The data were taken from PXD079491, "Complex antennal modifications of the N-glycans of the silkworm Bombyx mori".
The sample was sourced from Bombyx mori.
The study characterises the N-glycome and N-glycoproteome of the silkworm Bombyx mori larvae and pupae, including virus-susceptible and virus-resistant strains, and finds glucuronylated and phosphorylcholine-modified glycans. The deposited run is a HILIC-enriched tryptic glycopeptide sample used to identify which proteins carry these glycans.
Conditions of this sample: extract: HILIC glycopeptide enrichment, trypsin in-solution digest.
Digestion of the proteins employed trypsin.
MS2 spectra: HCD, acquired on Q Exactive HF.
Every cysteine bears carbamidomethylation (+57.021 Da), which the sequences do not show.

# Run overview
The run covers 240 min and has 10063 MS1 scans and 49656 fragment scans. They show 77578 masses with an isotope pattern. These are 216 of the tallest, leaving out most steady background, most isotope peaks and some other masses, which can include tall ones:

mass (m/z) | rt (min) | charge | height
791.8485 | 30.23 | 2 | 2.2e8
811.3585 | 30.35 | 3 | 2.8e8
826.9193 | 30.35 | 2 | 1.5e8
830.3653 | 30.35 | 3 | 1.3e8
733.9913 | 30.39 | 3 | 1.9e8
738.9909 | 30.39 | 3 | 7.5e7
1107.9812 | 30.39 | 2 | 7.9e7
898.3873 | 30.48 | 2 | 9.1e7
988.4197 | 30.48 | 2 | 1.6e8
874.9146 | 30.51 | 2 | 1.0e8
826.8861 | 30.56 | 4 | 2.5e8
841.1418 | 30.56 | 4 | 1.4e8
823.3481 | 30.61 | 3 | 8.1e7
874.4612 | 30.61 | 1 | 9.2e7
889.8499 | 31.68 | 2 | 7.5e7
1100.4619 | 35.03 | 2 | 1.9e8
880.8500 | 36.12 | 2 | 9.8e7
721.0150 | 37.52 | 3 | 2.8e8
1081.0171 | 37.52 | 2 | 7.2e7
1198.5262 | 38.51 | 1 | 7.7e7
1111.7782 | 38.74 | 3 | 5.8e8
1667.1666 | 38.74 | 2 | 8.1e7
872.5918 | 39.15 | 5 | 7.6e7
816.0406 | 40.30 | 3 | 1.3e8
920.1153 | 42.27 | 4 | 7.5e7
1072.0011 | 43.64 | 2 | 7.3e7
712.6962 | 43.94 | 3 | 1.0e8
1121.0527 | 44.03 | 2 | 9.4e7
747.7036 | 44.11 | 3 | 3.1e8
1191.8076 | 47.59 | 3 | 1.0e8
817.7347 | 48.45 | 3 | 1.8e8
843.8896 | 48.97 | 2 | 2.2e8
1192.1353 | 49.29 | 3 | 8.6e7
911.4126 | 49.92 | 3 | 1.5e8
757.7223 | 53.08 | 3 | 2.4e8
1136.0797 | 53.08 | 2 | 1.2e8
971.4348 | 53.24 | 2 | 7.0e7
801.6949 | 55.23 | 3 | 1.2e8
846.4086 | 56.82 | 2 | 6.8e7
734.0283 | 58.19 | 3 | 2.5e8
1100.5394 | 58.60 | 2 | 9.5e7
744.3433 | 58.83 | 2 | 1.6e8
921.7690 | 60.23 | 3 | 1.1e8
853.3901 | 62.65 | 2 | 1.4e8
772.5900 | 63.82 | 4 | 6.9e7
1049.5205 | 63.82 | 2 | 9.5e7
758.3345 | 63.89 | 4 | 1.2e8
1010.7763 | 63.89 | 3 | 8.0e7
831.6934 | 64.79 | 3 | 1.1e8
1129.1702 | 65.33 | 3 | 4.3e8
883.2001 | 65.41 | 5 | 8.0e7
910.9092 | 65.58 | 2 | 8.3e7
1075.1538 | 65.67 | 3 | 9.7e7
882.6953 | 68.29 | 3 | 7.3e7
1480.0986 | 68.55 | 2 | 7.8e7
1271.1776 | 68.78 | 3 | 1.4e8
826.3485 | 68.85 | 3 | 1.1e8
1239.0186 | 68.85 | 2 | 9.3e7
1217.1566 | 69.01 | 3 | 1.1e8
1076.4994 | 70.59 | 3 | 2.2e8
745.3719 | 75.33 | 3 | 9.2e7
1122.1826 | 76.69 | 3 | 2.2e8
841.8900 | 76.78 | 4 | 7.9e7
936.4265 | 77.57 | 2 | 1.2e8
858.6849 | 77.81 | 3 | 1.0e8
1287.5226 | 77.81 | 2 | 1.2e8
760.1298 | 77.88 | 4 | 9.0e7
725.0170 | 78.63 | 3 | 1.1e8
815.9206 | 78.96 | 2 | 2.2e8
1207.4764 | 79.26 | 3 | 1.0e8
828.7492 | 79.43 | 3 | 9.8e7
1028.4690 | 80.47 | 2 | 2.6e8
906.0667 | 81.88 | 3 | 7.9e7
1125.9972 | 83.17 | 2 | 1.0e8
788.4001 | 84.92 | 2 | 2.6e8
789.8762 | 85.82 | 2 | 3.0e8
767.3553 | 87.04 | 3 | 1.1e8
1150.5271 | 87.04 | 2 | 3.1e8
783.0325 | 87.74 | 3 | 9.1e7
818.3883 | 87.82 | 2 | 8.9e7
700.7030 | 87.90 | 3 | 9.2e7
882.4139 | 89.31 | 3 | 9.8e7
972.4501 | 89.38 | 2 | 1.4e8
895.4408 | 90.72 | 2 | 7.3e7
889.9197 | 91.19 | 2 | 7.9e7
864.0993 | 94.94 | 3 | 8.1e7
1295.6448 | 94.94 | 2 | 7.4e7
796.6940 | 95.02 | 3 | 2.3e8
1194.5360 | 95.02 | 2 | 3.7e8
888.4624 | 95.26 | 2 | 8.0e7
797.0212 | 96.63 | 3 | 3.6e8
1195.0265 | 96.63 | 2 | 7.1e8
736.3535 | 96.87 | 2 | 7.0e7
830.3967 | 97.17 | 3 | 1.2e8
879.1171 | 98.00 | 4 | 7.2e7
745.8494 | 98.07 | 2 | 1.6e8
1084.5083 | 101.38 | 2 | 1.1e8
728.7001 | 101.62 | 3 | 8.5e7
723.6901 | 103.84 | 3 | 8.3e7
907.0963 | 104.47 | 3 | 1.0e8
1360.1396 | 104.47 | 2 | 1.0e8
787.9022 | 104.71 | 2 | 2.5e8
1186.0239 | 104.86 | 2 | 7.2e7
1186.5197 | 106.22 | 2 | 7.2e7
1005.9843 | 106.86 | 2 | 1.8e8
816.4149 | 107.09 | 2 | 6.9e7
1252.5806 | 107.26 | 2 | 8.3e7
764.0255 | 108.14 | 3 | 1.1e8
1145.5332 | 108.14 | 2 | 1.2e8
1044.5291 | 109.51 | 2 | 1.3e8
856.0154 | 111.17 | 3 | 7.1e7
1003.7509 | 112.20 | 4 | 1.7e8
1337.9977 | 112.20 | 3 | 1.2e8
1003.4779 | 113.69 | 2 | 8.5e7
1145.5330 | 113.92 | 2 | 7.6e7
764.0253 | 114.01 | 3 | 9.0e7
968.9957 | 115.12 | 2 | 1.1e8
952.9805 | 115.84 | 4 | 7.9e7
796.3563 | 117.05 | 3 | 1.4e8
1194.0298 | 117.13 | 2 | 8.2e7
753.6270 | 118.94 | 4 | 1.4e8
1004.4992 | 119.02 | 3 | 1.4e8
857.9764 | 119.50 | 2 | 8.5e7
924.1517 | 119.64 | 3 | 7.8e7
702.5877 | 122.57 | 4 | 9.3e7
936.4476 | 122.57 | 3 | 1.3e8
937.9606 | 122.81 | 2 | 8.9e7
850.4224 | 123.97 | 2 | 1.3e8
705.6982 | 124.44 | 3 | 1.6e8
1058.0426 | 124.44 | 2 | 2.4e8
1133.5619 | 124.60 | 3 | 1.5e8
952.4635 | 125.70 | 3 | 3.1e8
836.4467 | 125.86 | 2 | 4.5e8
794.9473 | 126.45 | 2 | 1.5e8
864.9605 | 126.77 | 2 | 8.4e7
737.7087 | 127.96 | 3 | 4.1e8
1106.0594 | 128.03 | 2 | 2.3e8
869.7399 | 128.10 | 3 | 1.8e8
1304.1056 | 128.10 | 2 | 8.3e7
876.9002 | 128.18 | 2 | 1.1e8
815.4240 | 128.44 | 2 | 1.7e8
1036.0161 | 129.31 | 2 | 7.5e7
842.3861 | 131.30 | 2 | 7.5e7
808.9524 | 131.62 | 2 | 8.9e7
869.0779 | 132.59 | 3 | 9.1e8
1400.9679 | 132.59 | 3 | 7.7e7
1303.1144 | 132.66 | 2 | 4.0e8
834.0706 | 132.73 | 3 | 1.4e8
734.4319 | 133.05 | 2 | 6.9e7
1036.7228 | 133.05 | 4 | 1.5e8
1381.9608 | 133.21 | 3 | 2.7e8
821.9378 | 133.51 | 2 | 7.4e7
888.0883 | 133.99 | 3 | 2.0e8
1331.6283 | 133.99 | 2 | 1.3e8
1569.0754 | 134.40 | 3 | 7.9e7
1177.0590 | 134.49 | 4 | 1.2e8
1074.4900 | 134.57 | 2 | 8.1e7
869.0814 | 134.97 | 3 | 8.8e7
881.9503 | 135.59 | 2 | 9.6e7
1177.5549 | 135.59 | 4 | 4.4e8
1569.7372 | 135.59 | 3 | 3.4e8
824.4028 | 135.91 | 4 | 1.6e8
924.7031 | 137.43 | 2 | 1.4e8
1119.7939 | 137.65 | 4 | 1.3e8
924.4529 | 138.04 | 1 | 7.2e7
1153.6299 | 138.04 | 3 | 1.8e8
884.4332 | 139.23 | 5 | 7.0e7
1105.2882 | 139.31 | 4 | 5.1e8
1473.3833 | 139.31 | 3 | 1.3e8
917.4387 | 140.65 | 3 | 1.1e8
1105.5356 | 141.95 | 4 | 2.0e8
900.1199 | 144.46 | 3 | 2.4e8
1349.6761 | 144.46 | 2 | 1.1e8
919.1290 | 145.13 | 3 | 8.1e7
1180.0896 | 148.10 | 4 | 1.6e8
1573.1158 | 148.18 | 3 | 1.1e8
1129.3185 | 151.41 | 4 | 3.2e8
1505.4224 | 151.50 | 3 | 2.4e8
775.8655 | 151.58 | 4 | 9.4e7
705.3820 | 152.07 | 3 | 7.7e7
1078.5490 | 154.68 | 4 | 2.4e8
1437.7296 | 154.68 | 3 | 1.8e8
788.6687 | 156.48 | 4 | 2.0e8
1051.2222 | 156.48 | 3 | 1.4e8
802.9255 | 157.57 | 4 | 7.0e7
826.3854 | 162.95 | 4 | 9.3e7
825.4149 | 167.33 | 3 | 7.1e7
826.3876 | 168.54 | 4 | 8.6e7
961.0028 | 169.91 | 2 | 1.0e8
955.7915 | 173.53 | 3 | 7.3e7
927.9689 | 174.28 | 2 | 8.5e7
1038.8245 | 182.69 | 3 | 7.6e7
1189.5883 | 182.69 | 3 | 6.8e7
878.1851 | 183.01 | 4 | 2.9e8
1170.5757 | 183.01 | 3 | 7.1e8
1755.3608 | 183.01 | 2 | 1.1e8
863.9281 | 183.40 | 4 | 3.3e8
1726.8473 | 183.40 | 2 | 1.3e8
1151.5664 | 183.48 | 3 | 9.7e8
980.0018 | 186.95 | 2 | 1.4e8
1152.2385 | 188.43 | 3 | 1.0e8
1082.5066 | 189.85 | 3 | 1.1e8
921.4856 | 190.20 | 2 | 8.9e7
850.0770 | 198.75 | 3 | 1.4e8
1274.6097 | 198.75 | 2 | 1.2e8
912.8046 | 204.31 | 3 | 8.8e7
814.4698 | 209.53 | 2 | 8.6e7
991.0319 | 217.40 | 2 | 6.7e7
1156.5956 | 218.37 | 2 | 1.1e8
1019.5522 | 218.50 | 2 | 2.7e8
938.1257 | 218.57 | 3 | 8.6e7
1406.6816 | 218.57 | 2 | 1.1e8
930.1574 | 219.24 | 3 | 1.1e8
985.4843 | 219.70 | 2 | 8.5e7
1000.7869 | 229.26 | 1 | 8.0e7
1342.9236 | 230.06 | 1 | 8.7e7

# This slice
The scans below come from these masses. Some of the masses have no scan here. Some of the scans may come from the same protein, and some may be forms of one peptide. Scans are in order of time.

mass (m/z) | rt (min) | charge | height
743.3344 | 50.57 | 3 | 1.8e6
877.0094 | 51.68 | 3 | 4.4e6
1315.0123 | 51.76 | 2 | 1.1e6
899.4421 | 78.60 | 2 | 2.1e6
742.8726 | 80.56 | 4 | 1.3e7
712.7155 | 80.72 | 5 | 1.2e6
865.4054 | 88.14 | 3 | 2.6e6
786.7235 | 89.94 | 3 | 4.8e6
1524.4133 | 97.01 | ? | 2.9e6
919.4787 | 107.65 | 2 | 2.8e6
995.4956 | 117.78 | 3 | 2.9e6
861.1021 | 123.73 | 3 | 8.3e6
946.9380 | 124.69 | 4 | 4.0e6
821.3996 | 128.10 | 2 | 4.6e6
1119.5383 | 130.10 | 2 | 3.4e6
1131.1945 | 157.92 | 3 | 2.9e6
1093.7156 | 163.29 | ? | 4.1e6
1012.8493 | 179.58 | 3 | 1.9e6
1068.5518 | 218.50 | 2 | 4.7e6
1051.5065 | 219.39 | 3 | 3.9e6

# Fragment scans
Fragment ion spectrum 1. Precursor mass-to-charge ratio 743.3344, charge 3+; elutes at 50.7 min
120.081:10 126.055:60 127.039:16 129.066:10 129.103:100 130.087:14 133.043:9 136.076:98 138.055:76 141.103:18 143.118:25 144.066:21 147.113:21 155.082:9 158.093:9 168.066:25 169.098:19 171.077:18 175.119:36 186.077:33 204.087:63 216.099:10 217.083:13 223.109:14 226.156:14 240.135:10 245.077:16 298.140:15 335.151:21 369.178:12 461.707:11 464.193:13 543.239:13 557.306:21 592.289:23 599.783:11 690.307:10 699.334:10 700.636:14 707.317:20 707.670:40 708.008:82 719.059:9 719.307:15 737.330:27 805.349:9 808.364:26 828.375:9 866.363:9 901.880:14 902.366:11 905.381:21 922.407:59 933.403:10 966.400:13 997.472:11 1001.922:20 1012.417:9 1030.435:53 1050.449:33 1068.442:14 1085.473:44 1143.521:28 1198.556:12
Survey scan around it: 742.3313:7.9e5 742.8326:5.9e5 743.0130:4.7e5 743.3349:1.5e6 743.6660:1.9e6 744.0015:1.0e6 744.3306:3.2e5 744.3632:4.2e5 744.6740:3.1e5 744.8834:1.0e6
Ion assignments: imm Y = 136.076, y7 = 922.407, b10 = 1030.435, y8 = 1085.473, y1 = 175.119, y18++ = 1050.449, b11 = 1143.521, p-H2O+++ = 737.330, y6 = 808.364, y4 = 592.289, y7-NH3 = 905.381, y2 = 335.151, y5 = 707.317, y17++ = 1001.922, PA internal = 169.098, PA-CO internal = 141.103, DE internal = 245.077, PAE internal = 298.140, b2 = 226.156, y18+++ = 700.636, y15++ = 901.880, y8-NH3 = 1068.442, y16++ = 966.400, y8++ = 543.239, ES internal = 217.083, y3 = 464.193, y9 = 1198.556, PAEA internal = 369.178, y9++ = 599.783, y7++ = 461.707, b7 = 699.334, b5-H2O++ = 240.135, NT internal = 216.099, y14++ = 866.363, y1-NH3 = 158.093, b8 = 828.375, imm C(cam) = 133.043, b10-H2O = 1012.417
Best hit: KPAEASDESDLYNTDKECR
Posterior probability: 0.99
Alternative assignments: none
From: E3 SUMO-protein ligase RanBP2 (A0A8R2M252)

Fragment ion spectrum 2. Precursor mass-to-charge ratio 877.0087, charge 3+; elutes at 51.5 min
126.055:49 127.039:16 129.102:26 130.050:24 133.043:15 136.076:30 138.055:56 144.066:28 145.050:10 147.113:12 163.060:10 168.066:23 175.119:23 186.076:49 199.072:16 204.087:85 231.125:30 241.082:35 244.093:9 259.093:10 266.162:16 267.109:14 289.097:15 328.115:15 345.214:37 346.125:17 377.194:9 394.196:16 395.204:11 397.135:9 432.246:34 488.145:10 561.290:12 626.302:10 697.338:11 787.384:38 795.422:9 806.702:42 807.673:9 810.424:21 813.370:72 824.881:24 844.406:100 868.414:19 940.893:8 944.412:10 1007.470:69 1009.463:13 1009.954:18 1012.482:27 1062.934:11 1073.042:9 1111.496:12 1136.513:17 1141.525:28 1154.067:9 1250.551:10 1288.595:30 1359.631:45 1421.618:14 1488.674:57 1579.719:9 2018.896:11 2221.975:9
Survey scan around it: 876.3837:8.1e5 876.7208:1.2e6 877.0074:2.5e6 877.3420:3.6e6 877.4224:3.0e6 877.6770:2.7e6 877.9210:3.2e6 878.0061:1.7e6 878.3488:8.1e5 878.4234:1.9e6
Ion assignments: y8 = 844.406, y9 = 1007.470, y7 = 787.384, y3 = 345.214, b2-H2O = 241.082, y4 = 432.246, imm Y = 136.076, y1-H2O = 129.102, b1 = 130.050, y10 = 1136.513, b3 = 346.125, y7++ = 394.196, imm C(cam) = 133.043, b3-H2O = 328.115, y13 = 1421.618, y1 = 147.113, y5 = 561.290, b4-H2O = 488.145, y11 = 1250.551, b2 = 259.093, y17++ = 940.893
Best hit: [Acetyl]-SESCQDGNCQGNNEYGPEESPTK
Posterior probability: 0.99
Alternative assignments: none
From: ELAV (elav, A1Z087)
Probably mixed in: KHEAFESDLAAHQDR, 2+, precursor 877.42. Ions: y1 = 175.119, b2 = 266.162, b3 = 395.204, y5 = 626.302, y6 = 697.338, y7 = 810.424, b8 = 944.412, y9 = 1012.482, y10 = 1141.525, y11 = 1288.595, y12 = 1359.631, y13 = 1488.674, b14 = 1579.719

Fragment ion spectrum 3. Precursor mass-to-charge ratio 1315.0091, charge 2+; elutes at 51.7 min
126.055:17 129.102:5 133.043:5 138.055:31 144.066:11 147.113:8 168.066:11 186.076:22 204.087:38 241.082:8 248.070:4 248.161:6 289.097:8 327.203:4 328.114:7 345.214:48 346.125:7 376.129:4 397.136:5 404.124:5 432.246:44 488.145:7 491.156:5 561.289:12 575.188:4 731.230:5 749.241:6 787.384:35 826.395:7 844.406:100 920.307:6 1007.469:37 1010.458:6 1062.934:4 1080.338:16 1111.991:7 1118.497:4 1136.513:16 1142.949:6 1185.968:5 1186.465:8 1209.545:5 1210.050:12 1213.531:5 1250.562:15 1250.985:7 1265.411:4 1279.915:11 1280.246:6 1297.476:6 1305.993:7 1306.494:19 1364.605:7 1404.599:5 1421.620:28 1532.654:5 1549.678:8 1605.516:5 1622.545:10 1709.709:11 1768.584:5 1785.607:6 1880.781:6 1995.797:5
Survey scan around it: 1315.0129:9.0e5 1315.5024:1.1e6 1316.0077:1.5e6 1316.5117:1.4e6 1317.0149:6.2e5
The same neutral mass as scan 2, in a different charge state and at about the same time. Shared peaks include that scan's y4, y5, y7, y8, y9, y10, y11 and y13.
Ion assignments: y8 = 844.406, y3 = 345.214, y4 = 432.246, y9 = 1007.469, y7 = 787.384, y13 = 1421.620, p-NH3++ = 1306.494, b9 = 1080.338, y10 = 1136.513, y11 = 1250.562, y5 = 561.289, y15 = 1709.709, b14 = 1622.545, y1 = 147.113, y21++ iso1 = 1186.465, CQ internal = 289.097, b2-H2O = 241.082, y14 = 1549.678, p-H2O++ = 1305.993, y12 = 1364.605, y8-H2O = 826.395, b3 = 346.125, b4-H2O = 488.145, b3-H2O = 328.114, b8 = 920.307, y2 = 248.161, b6 = 749.241, y17 = 1880.781, b15 = 1785.607, b15-NH3 = 1768.584, y1-H2O = 129.102, y13-NH3 = 1404.599, y14-NH3 = 1532.654, SCQD internal = 491.156, y21++ = 1185.968, CQD internal = 404.124, b6-H2O = 731.230, b14-NH3 = 1605.516, y18 = 1995.797, imm C(cam) = 133.043, b11 = 1265.411, y3-H2O = 327.203, y10-H2O = 1118.497, SC internal = 248.070, SCQ internal = 376.129
Best hit: [Acetyl]-SESCQDGNCQGNNEYGPEESPTK
Posterior probability: 0.99
Alternative assignments: none
From: ELAV (elav, A1Z087)

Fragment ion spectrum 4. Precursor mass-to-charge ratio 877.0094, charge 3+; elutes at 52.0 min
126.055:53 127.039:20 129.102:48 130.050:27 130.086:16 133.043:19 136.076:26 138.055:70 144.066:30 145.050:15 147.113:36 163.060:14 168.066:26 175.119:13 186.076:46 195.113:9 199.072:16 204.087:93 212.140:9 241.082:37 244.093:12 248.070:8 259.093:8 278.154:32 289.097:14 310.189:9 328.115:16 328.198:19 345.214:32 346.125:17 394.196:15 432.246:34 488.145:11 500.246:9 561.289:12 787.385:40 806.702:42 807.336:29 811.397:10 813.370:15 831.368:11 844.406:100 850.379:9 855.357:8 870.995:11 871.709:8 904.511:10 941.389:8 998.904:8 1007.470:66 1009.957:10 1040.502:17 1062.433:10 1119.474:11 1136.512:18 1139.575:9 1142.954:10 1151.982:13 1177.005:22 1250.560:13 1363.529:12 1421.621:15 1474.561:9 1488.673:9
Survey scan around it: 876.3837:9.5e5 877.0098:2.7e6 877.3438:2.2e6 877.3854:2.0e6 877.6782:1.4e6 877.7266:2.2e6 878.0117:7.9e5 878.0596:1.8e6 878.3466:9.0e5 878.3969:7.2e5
Same precursor as scan 2. Recurring here: that scan's y5, y7, y7++, y8, y9, y10, y11 and y13.
Ion assignments: y8 = 844.406, y9 = 1007.470, y1-H2O = 129.102, y7 = 787.385, b2-H2O = 241.082, y1 = 147.113, y4 = 432.246, y3 = 345.214, b1 = 130.050, imm Y = 136.076, imm C(cam) = 133.043, y10 = 1136.512, b3 = 346.125, y1-NH3 = 130.086, b3-H2O = 328.115, y13 = 1421.621, y7++ = 394.196, CQ internal = 289.097, y11 = 1250.560, QD internal = 244.093, y5 = 561.289, b4-H2O = 488.145, y19++ = 1062.433, y15++ = 855.357, b2 = 259.093, SC internal = 248.070
Best hit: [Acetyl]-SESCQDGNCQGNNEYGPEESPTK
Posterior probability: 0.99
Alternative assignments: none
From: ELAV (elav, A1Z087)
Probably mixed in: KAQPEQETQVQDECQSHDVDMK, 3+, precursor 877.39. Ions: y2 = 278.154, b3 = 328.198, b7 = 811.397, y7 = 831.368, b9 = 1040.502, b10 = 1139.575, y11 = 1363.529

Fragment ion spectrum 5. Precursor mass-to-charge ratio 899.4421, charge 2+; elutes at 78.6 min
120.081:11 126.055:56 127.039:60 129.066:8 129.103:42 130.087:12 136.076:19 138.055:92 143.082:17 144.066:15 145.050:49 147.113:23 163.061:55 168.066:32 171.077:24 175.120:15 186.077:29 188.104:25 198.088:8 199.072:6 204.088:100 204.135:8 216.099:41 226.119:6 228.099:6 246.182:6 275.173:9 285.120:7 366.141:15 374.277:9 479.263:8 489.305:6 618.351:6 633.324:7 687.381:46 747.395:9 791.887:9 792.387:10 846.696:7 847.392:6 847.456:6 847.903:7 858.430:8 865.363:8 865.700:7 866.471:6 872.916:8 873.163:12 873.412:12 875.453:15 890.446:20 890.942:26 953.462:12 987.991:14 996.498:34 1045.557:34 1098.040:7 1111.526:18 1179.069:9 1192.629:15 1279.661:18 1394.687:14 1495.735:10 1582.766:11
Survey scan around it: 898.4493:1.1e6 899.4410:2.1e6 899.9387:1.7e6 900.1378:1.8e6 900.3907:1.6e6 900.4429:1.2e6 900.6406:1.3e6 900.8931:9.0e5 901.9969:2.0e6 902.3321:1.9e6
Ion assignments: y1-H2O = 129.103, b2 = 216.099, y9 = 1045.557, a2 = 188.104, y1 = 147.113, y11 = 1279.661, y7 = 875.453, y10 = 1192.629, y12 = 1394.687, y1-NH3 = 130.087, y14 = 1582.766, imm F = 120.081, y14++ iso1 = 792.387, y13 = 1495.735, y14++ = 791.887, y6 = 747.395, y3 = 374.277, y7-NH3 = 858.430, b2-H2O = 198.088, b3-H2O = 285.120, y2 = 246.182, y4 = 489.305, y5 = 618.351, b2-NH3 = 199.072
Best hit: NTSTDSFGIQEEDKVK
Posterior probability: 0.99
Alternative assignments: none
From: Uncharacterized protein (A0A8R2GDA7)

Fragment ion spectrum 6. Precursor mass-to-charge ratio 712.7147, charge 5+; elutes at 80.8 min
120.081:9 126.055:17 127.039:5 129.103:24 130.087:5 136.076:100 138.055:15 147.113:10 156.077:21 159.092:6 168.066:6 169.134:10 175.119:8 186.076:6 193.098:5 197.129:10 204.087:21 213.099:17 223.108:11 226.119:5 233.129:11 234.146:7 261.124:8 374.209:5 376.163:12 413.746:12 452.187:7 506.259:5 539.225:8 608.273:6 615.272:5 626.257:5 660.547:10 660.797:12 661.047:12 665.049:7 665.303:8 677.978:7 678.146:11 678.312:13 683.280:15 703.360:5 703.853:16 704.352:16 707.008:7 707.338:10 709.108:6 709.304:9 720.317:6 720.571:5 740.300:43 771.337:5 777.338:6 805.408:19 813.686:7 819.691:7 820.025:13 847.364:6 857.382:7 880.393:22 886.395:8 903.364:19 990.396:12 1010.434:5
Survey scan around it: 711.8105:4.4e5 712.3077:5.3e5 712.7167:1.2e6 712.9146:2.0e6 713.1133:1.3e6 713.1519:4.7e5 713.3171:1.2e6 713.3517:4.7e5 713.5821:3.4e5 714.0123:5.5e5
Ion assignments: imm Y = 136.076, y7 = 740.300, y1 = 156.077, y8 = 903.364, y2 = 213.099, y6 = 683.280, b20+++ iso1 = 820.025, y9 = 990.396, y3 = 376.163, PY-CO internal = 233.129, a2 = 169.134, b2 = 197.129, p-NH3^5 = 709.304, y4 = 539.225, b22+++ = 886.395, PY internal = 261.124, y8++ = 452.187, b20+++ = 819.691, b21+++ = 857.382, p-H2O^5 = 709.108, PYL internal = 374.209, y5 = 626.257
Best hit: VPYLVSDHHDHHDHHDHYSQLSYGGSYYGH
Posterior probability: 0.90
Alternative assignments: none
From: Putative cuticle protein (BmorCPG13, C0H6E0)

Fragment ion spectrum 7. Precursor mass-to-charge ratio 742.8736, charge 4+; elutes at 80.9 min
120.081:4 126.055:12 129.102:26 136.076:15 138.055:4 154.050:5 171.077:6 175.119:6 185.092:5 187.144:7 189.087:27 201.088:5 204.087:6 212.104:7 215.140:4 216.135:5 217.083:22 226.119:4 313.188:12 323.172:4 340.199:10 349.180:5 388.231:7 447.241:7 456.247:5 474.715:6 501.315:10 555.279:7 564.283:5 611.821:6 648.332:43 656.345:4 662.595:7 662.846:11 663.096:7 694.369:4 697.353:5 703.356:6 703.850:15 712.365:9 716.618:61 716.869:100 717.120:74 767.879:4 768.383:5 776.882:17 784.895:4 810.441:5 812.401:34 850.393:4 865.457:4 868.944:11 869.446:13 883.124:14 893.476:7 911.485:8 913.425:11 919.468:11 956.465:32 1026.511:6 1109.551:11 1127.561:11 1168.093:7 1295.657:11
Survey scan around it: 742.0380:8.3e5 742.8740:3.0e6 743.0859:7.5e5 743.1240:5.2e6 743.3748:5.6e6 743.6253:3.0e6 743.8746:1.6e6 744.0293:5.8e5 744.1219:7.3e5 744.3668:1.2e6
Ion assignments: nothing assigned
Best hit: unknown

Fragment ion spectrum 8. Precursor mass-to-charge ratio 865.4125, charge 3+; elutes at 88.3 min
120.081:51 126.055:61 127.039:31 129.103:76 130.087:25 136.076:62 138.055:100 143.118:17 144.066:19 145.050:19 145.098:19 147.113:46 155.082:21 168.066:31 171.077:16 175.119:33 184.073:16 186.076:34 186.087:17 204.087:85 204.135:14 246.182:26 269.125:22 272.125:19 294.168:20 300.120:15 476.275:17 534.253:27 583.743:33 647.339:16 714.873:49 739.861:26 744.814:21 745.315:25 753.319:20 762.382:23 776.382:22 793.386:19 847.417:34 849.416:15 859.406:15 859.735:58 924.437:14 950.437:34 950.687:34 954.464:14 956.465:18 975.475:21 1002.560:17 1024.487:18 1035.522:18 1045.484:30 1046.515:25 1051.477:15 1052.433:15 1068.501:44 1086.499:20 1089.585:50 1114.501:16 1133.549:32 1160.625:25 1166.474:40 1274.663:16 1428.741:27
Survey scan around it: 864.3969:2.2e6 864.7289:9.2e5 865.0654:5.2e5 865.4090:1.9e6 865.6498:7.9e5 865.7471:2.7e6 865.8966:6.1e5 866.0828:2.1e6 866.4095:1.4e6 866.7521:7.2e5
Ion assignments: y1-H2O = 129.103, imm Y = 136.076, p-NH3+++ = 859.735, y10 = 1089.585, y14++ = 714.873, y1 = 147.113, b9-H3PO4 = 1068.501, b9 = 1166.474, b9++ = 583.743, y14 = 1428.741, y2 = 246.182, b13-NH3++ iso1 = 745.315, y1-NH3 = 130.087, y11 = 1160.625, NPG internal = 269.125, b13-NH3++ = 744.814, b13++ = 753.319, b2 = 294.168, b4-H3PO4 = 476.275, y12 = 1274.663, p-H2O+++ = 859.406, b8 = 1052.433, b8-H3PO4 = 954.464
Best hit: RHS[Phospho]LSYNNNPGNASSNDEVLVVK
Posterior probability: 0.60
Alternative assignments: RHSLS[Phospho]YNNNPGNASSNDEVLVVK (prob. 0.25); something else (prob. 0.15)
From: Uncharacterized protein (A0A8R2GDA7)

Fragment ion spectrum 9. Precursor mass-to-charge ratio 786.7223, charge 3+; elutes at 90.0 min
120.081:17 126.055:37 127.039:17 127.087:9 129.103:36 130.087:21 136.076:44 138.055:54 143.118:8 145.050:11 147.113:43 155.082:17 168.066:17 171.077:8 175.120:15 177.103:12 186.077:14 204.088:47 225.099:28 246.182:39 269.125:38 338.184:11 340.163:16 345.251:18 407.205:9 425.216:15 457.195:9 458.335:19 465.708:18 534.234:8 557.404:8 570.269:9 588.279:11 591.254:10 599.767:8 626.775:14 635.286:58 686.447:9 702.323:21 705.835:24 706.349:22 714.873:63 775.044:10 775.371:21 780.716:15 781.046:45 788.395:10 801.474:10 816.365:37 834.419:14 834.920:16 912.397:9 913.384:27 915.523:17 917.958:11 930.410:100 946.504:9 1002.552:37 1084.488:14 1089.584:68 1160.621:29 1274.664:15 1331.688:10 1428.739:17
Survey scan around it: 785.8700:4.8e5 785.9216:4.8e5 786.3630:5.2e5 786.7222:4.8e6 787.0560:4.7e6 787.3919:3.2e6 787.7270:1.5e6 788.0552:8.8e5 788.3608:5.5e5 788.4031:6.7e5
Ion assignments: b8 = 930.410, y10 = 1089.584, y14++ = 714.873, b12++ = 635.286, p-NH3+++ = 781.046, imm Y = 136.076, y1 = 147.113, y2 = 246.182, NPG internal = 269.125, b7 = 816.365, y9 = 1002.552, y1-H2O = 129.103, y11 = 1160.621, b2 = 225.099, b8-NH3 = 913.384, y1-NH3 = 130.087, b6 = 702.323, y4 = 458.335, y3 = 345.251, b8++ = 465.708, y14 = 1428.739, PG internal = 155.082, y8 = 915.523, PGNA internal = 340.163, b4 = 425.216, p-H2O+++ = 780.716, y12 = 1274.664, b12-NH3++ = 626.775, b10 = 1084.488, b3 = 338.184, b5 = 588.279, b11-NH3++ = 591.254, y7 = 801.474, y13 = 1331.688, b4-H2O = 407.205, b5-H2O = 570.269, b8-H2O = 912.397, y6 = 686.447, b8-NH3++ = 457.195, PG-CO internal = 127.087, b10-NH3++ = 534.234, y5 = 557.404, b11++ = 599.767
Best hit: HSLSYNNNPGNASSNDEVLVVK
Posterior probability: 0.99
Alternative assignments: none
From: Uncharacterized protein (A0A8R2GDA7)

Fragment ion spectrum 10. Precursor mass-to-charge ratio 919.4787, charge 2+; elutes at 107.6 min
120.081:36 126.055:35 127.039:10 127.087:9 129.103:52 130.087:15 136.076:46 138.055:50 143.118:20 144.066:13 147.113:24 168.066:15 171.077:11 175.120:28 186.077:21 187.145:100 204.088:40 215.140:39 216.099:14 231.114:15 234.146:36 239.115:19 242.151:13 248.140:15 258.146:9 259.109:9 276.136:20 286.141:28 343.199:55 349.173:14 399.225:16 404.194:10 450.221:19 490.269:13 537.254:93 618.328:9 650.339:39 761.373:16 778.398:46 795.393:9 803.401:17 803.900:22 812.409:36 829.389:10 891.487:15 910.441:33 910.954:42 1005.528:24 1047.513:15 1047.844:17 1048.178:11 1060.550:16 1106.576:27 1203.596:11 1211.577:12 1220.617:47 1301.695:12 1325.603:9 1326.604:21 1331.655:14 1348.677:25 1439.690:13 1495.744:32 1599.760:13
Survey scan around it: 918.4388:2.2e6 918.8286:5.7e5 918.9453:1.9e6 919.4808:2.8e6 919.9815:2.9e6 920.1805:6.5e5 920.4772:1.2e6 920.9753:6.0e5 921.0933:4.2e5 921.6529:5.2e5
Ion assignments: a2 = 187.145, y5 = 537.254, b3 = 343.199, y1-H2O = 129.103, y11 = 1220.617, y7 = 778.398, p-NH3++ = 910.954, b2 = 215.140, y6 = 650.339, imm F = 120.081, y14++ = 812.409, y2 = 234.146, y13 = 1495.744, y10 = 1106.576, y12 = 1348.677, y1 = 147.113, y9 = 1005.528, y14-NH3++ = 803.900, QF internal = 276.136, y4 = 450.221, y14-H2O++ = 803.401, y7-NH3 = 761.373, b9 = 1060.550, y8 = 891.487, QF-CO internal = 248.140, y1-NH3 = 130.087, y3 = 349.173, NT internal = 216.099, y12-NH3 = 1331.655, b4 = 490.269, IQ internal = 242.151, b11 = 1301.695, y11-NH3 = 1203.596, QFQ internal = 404.194, b5 = 618.328
Best hit: TIQFQNTNIQISTDSK
Posterior probability: 0.99
Alternative assignments: none
From: E3 SUMO-protein ligase RanBP2 (A0A8R2M252)

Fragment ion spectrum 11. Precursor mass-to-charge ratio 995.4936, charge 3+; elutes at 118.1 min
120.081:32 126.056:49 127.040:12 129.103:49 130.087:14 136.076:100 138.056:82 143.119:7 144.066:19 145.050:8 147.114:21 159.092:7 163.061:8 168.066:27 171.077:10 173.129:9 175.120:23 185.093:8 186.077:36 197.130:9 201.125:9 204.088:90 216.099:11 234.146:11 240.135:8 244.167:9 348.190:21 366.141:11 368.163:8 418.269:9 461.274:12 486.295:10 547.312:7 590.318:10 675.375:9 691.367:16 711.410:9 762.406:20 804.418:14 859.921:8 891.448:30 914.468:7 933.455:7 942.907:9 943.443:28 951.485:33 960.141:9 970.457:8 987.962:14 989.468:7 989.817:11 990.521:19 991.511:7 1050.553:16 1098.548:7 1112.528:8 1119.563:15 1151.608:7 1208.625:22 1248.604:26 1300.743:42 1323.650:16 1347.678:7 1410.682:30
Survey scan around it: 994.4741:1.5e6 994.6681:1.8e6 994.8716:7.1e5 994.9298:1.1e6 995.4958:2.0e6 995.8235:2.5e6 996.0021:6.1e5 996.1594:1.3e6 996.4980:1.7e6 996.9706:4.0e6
Ion assignments: imm Y = 136.076, y1-H2O = 129.103, y8 = 891.448, y11 = 1248.604, y1 = 147.114, y3 = 348.190, y7 = 762.406, y9 = 990.521, y6 = 691.367, y10 = 1119.563, y1-NH3 = 130.087, y4 = 461.274, y2 = 234.146, p-NH3+++ = 989.817, a2 = 216.099, y5 = 590.318, b16-H2O++ = 859.921, y12 = 1347.678, b17++ = 933.455, b10 = 1098.548
Best hit: ENDSIQKPSVYSTSTVEEVEATEINSK
Posterior probability: 0.99
Alternative assignments: none
From: E3 SUMO-protein ligase RanBP2 (A0A8R2M252)

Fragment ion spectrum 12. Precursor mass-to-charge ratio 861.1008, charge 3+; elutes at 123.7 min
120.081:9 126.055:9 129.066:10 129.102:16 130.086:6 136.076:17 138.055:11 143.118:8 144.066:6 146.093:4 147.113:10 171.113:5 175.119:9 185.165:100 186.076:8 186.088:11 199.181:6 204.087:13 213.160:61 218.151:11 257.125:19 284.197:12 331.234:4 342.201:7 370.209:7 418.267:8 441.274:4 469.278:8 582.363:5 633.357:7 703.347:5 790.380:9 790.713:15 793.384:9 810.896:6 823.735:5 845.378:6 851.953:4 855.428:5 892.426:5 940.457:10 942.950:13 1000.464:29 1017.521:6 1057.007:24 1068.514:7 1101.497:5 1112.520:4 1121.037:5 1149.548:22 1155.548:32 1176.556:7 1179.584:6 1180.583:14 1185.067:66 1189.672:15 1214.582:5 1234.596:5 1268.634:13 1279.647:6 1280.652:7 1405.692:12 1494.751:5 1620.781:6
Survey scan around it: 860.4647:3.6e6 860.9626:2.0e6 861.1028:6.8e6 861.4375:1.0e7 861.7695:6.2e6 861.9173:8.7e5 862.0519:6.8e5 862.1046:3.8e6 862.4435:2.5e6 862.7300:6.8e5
Ion assignments: a2 = 185.165, y21++ = 1185.067, b2 = 213.160, y10 = 1155.548, y17++ = 1000.464, y18++ = 1057.007, y20++ = 1149.548, AGQ internal = 257.125, imm Y = 136.076, y1-H2O = 129.102, y21+++ iso1 = 790.713, y11 = 1268.634, y16++ = 942.950, y12 = 1405.692, b3 = 284.197, GQ internal = 186.088, y2 = 218.151, AG internal = 129.066, y8 = 940.457, y1 = 147.113, y21+++ = 790.380, y7 = 793.384, imm F = 120.081, VA-CO internal = 143.118, y4 = 418.267, b5 = 469.278, y21-NH3++ = 1176.556, y9 = 1068.514, AGQI internal = 370.209, y6 = 633.357, y14 = 1620.781, y14++ = 810.896, y1-NH3 = 130.086, y15++ = 892.426, y19++ = 1121.037, VA internal = 171.113, y12++ = 703.347, p-NH3+++ = 855.428, b6 = 582.363, y22++ = 1234.596, y19-NH3++ = 1112.520, y3 = 331.234
Best hit: IVAGQIDTYSQHISQFCSQSLAK
Posterior probability: 0.99
Alternative assignments: none
From: Eukaryotic translation initiation factor 3 subunit H (Q9GV27)

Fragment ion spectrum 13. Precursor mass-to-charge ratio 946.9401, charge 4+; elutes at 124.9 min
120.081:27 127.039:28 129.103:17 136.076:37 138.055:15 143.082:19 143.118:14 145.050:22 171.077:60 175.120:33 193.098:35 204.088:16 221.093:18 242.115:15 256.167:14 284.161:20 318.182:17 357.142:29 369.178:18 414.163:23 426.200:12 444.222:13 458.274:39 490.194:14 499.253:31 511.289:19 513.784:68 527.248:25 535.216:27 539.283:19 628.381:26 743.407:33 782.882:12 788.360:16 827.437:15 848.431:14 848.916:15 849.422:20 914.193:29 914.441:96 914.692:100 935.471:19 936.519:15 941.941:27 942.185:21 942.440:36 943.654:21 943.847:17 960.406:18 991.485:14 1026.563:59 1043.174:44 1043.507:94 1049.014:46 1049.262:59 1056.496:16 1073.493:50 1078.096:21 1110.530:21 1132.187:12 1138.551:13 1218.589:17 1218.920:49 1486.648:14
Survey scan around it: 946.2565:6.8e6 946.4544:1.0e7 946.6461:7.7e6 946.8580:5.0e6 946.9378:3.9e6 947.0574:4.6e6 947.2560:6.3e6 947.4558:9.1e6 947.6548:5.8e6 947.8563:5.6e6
Ion assignments: y18++ iso1 = 942.440, imm F = 120.081, y18++ = 941.941, y10 = 1110.530, y16++ iso1 = 849.422, y1-H2O = 129.103, b3 = 318.182, y16++ = 848.916, y19++ = 991.485, y8 = 848.431
Best hit: FGIAPASHESNEETNSEVDAPTSTSIFDGTGTHTFK as its M+3 isotope
Posterior probability: 0.30
Alternative assignments: FGIAPASHESN[Deamidated]EETNSEVDAPTSTSIFDGTGTHTFK as its M+2 isotope (prob. 0.15); FGIAPASHESNEETN[Deamidated]SEVDAPTSTSIFDGTGTHTFK as its M+2 isotope (prob. 0.15); something else (prob. 0.40)
From: E3 SUMO-protein ligase RanBP2 (A0A8R2M252), if the peptide is right

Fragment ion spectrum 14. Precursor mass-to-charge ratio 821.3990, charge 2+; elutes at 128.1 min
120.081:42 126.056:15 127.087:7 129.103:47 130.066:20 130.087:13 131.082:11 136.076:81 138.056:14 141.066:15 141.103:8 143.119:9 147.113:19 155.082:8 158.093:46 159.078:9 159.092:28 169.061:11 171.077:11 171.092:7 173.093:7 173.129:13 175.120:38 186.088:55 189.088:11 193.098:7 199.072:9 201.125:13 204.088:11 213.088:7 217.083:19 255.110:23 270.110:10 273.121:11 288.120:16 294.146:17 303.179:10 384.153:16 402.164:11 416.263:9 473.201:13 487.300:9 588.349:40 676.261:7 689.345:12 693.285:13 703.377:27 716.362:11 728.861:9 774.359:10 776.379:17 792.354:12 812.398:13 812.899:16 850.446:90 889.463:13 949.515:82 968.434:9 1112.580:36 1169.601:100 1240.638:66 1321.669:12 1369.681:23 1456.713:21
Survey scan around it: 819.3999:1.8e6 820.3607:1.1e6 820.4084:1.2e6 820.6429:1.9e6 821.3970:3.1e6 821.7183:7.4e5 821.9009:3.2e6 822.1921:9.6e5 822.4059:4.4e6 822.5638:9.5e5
Ion assignments: y10 = 1169.601, y7 = 850.446, y8 = 949.515, imm Y = 136.076, y11 = 1240.638, b2 = 186.088, a2 = 158.093, imm F = 120.081, y5 = 588.349, y1 = 175.120, y9 = 1112.580, y6 = 703.377, y12 = 1369.681, b3-H2O = 255.110, y13 = 1456.713, SE internal = 217.083, b4-H2O = 384.153, p-H2O++ iso1 = 812.899, ASE internal = 288.120, AS-H2O internal = 141.066, p-H2O++ = 812.398, b5 = 473.201, b7 = 693.285, b8 = 792.354, SE-CO internal = 189.088, b4 = 402.164, b2-NH3 = 169.061, AS-CO internal = 131.082, b3 = 273.121, ASE-H2O internal = 270.110, y2 = 303.179, y4 = 487.300, y13++ = 728.861, y3 = 416.263, SE-H2O internal = 199.072, AS internal = 159.078, TA-H2O internal = 155.082, TA internal = 173.093, b7-NH3 = 676.261
Best hit: NASEAGYVFDTALQR
Posterior probability: 0.99
Alternative assignments: none
From: NADH dehydrogenase [ubiquinone] 1 beta subcomplex subunit 4 (A0A8R2M5Q0)

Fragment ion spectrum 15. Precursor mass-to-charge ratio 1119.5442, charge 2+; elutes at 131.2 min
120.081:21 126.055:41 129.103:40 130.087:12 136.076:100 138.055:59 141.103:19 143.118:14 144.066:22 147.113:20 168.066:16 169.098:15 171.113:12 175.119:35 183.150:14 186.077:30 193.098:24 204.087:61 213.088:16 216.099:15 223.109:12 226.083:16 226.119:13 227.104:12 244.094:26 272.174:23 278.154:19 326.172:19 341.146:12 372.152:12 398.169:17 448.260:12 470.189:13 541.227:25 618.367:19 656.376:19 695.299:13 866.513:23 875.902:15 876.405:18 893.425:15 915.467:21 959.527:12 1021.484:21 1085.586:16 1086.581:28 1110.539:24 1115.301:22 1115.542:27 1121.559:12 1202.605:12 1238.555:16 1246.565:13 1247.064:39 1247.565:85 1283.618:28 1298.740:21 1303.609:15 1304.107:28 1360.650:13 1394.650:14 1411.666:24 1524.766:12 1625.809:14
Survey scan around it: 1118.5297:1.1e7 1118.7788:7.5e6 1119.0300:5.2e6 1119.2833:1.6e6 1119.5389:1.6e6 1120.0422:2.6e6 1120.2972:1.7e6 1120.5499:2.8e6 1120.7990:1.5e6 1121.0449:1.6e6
Ion assignments: imm Y = 136.076, y1-H2O = 129.103, y11 = 1283.618, b5 = 541.227, y12 = 1411.666, y9 = 1021.484, y1 = 147.113, a2 = 141.103, y6 = 618.367, y2 = 278.154, y8-NH3 = 876.405, b2 = 169.098, y8 = 893.425, y14 = 1625.809, y12-NH3 = 1394.650, b7-H2O = 695.299, PENE internal = 470.189, PEN internal = 341.146, y1-NH3 = 130.087, y4 = 448.260, y13 = 1524.766
Best hit: APENEATIQYVQCDGLAVMK as its M+1 isotope
Posterior probability: 0.99
Alternative assignments: none
From: Eukaryotic translation initiation factor 3 subunit H (Q9GV27)

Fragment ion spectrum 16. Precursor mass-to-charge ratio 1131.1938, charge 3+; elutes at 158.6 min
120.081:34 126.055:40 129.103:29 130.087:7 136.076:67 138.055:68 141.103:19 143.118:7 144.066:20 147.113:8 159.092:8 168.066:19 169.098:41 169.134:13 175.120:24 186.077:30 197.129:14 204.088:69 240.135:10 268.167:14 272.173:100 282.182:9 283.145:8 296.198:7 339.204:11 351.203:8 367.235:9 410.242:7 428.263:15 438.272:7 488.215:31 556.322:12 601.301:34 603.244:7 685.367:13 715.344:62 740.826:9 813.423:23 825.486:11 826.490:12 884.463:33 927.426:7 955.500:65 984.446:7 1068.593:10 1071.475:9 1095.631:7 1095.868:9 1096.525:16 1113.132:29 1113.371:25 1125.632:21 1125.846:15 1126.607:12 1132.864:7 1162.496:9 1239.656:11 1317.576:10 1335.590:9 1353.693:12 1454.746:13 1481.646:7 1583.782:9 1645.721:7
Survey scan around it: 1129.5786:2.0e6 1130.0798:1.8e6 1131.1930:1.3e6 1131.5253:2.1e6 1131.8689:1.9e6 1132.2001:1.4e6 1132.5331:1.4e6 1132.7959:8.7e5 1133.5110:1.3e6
Ion assignments: nothing assigned
Best hit: unassigned

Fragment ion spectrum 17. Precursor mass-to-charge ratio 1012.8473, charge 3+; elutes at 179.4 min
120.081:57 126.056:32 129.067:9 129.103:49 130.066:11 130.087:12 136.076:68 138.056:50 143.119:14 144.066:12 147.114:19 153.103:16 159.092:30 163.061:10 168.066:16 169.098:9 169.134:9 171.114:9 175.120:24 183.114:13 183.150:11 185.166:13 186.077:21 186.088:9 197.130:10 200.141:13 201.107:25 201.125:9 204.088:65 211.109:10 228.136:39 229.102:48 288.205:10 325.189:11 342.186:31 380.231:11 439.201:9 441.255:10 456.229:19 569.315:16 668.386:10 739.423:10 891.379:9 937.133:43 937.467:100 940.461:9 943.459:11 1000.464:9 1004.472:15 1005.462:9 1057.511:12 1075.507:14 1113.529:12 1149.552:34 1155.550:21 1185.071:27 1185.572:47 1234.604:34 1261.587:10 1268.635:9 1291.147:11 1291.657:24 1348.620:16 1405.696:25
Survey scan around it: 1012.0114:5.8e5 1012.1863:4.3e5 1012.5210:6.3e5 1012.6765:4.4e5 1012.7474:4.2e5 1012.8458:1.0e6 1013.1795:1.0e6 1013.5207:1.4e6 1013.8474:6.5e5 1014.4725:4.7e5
Relative to scan 12, this peptide measures about 455.24 Da heavier. Recurring here: that scan's y8, y10, y11, y12, y17++, y20++, y21++ and y22++. Moved by the same mass: scan 12's b2 to 668.386 (b6 here), b3 to 739.423 (b7 here).
Ion assignments: y25+++ iso1 = 937.467, imm Y = 136.076, imm F = 120.081, y1-H2O = 129.103, y21++ iso1 = 1185.572, y25+++ = 937.133, b2 = 228.136, y20++ = 1149.552, y22++ = 1234.604, PMI internal = 342.186, y21++ = 1185.071, y12 = 1405.696, y23++ iso1 = 1291.657, y10 = 1155.550, b4 = 456.229, y1 = 147.114, b5 = 569.315, a2 = 200.141, y1-NH3 = 130.087, b3 = 325.189, y23++ = 1291.147, b7 = 739.423, b6 = 668.386, PMIV internal = 441.255, b2-NH3 = 211.109, y2-NH3 = 201.125, y17++ = 1000.464, y11 = 1268.635, b4-NH3 = 439.201, y8 = 940.461
Best hit: LNPMIVAGQIDTYSQHISQFCSQSLAK
Posterior probability: 0.90
Alternative assignments: none
From: Eukaryotic translation initiation factor 3 subunit H (Q9GV27)

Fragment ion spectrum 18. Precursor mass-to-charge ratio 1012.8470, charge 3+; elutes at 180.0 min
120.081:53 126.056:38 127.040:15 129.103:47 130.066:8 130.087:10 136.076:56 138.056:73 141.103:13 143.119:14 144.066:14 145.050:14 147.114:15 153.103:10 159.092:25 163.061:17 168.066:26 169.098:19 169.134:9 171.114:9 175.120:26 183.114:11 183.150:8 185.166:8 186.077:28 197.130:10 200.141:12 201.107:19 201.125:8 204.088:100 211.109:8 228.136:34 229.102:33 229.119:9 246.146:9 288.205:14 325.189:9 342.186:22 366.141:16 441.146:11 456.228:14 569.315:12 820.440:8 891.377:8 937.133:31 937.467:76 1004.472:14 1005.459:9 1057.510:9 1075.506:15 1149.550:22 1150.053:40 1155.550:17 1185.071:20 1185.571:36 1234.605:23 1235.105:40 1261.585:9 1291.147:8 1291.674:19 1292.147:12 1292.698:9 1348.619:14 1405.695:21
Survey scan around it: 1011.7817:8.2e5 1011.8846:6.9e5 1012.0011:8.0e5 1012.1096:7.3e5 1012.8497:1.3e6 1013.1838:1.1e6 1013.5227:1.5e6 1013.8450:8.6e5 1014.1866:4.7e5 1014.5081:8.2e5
The same precursor as scan 17. The peaks in common include that scan's y1, y10, y12, y20++, y21++, y22++, y23++ and y25+++.
Ion assignments: y25+++ iso1 = 937.467, imm Y = 136.076, imm F = 120.081, y1-H2O = 129.103, y22++ iso1 = 1235.105, y20++ iso1 = 1150.053, y21++ iso1 = 1185.571, b2 = 228.136, y25+++ = 937.133, y22++ = 1234.605, y20++ = 1149.550, PMI internal = 342.186, y12 = 1405.695, y21++ = 1185.071, y10 = 1155.550, y1 = 147.114, b4 = 456.228, a2 = 200.141, b5 = 569.315, y1-NH3 = 130.087, b3 = 325.189, y2-NH3 = 201.125, b2-NH3 = 211.109, y23++ = 1291.147
Best hit: LNPMIVAGQIDTYSQHISQFCSQSLAK
Posterior probability: 0.90
Alternative assignments: none
From: Eukaryotic translation initiation factor 3 subunit H (Q9GV27)

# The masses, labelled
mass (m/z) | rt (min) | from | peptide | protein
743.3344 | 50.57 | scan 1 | KPAEASDESDLYNTDKECR | E3 SUMO-protein ligase RanBP2 (A0A8R2M252)
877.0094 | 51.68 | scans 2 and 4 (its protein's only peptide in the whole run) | [Acetyl]-SESCQDGNCQGNNEYGPEESPTK | elav (rests on one peptide)
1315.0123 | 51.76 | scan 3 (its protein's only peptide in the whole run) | [Acetyl]-SESCQDGNCQGNNEYGPEESPTK | elav (rests on one peptide)
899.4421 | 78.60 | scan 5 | NTSTDSFGIQEEDKVK | Uncharacterized protein (A0A8R2GDA7)
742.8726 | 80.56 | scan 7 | not assigned | -
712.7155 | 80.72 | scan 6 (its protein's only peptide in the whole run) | VPYLVSDHHDHHDHHDHYSQLSYGGSYYGH | BmorCPG13 (rests on one peptide)
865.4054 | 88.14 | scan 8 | RHS[Phospho]LSYNNNPGNASSNDEVLVVK (site uncertain) | Uncharacterized protein (A0A8R2GDA7)
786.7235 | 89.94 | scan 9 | HSLSYNNNPGNASSNDEVLVVK | Uncharacterized protein (A0A8R2GDA7)
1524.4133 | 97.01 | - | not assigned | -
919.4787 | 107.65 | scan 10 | TIQFQNTNIQISTDSK | E3 SUMO-protein ligase RanBP2 (A0A8R2M252)
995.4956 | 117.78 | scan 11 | ENDSIQKPSVYSTSTVEEVEATEINSK | E3 SUMO-protein ligase RanBP2 (A0A8R2M252)
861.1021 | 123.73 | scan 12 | IVAGQIDTYSQHISQFCSQSLAK | Eukaryotic translation initiation factor 3 subunit H (Q9GV27)
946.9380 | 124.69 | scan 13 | FGIAPASHESNEETNSEVDAPTSTSIFDGTGTHTFK as its M+3 isotope (only a guess) | E3 SUMO-protein ligase RanBP2 (A0A8R2M252), if the peptide is right
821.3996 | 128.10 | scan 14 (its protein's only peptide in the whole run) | NASEAGYVFDTALQR | NADH dehydrogenase [ubiquinone] 1 beta subcomplex subunit 4 (A0A8R2M5Q0) (rests on one peptide)
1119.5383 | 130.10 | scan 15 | APENEATIQYVQCDGLAVMK as its M+1 isotope | Eukaryotic translation initiation factor 3 subunit H (Q9GV27)
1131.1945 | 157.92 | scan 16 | not assigned | -
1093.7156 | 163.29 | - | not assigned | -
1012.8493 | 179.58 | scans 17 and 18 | LNPMIVAGQIDTYSQHISQFCSQSLAK | Eukaryotic translation initiation factor 3 subunit H (Q9GV27)
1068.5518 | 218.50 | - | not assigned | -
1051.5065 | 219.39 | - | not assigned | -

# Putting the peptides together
- Scans 1, 10 and 11: 3 peptides of E3 SUMO-protein ligase RanBP2 (A0A8R2M252). These scans cover residues 922-940, 1774-1789 and 2238-2264 of its 2878 residues. Scan 13 may belong here too.
- Scans 5, 8 and 9: 3 peptides of Uncharacterized protein (A0A8R2GDA7). These scans cover residues 149-171 and 446-461 of its 542 residues.
- Scans 12, 15, 17 and 18: 3 peptides of Eukaryotic translation initiation factor 3 subunit H (Q9GV27). These scans cover residues 11-30 and 294-320 of its 337 residues.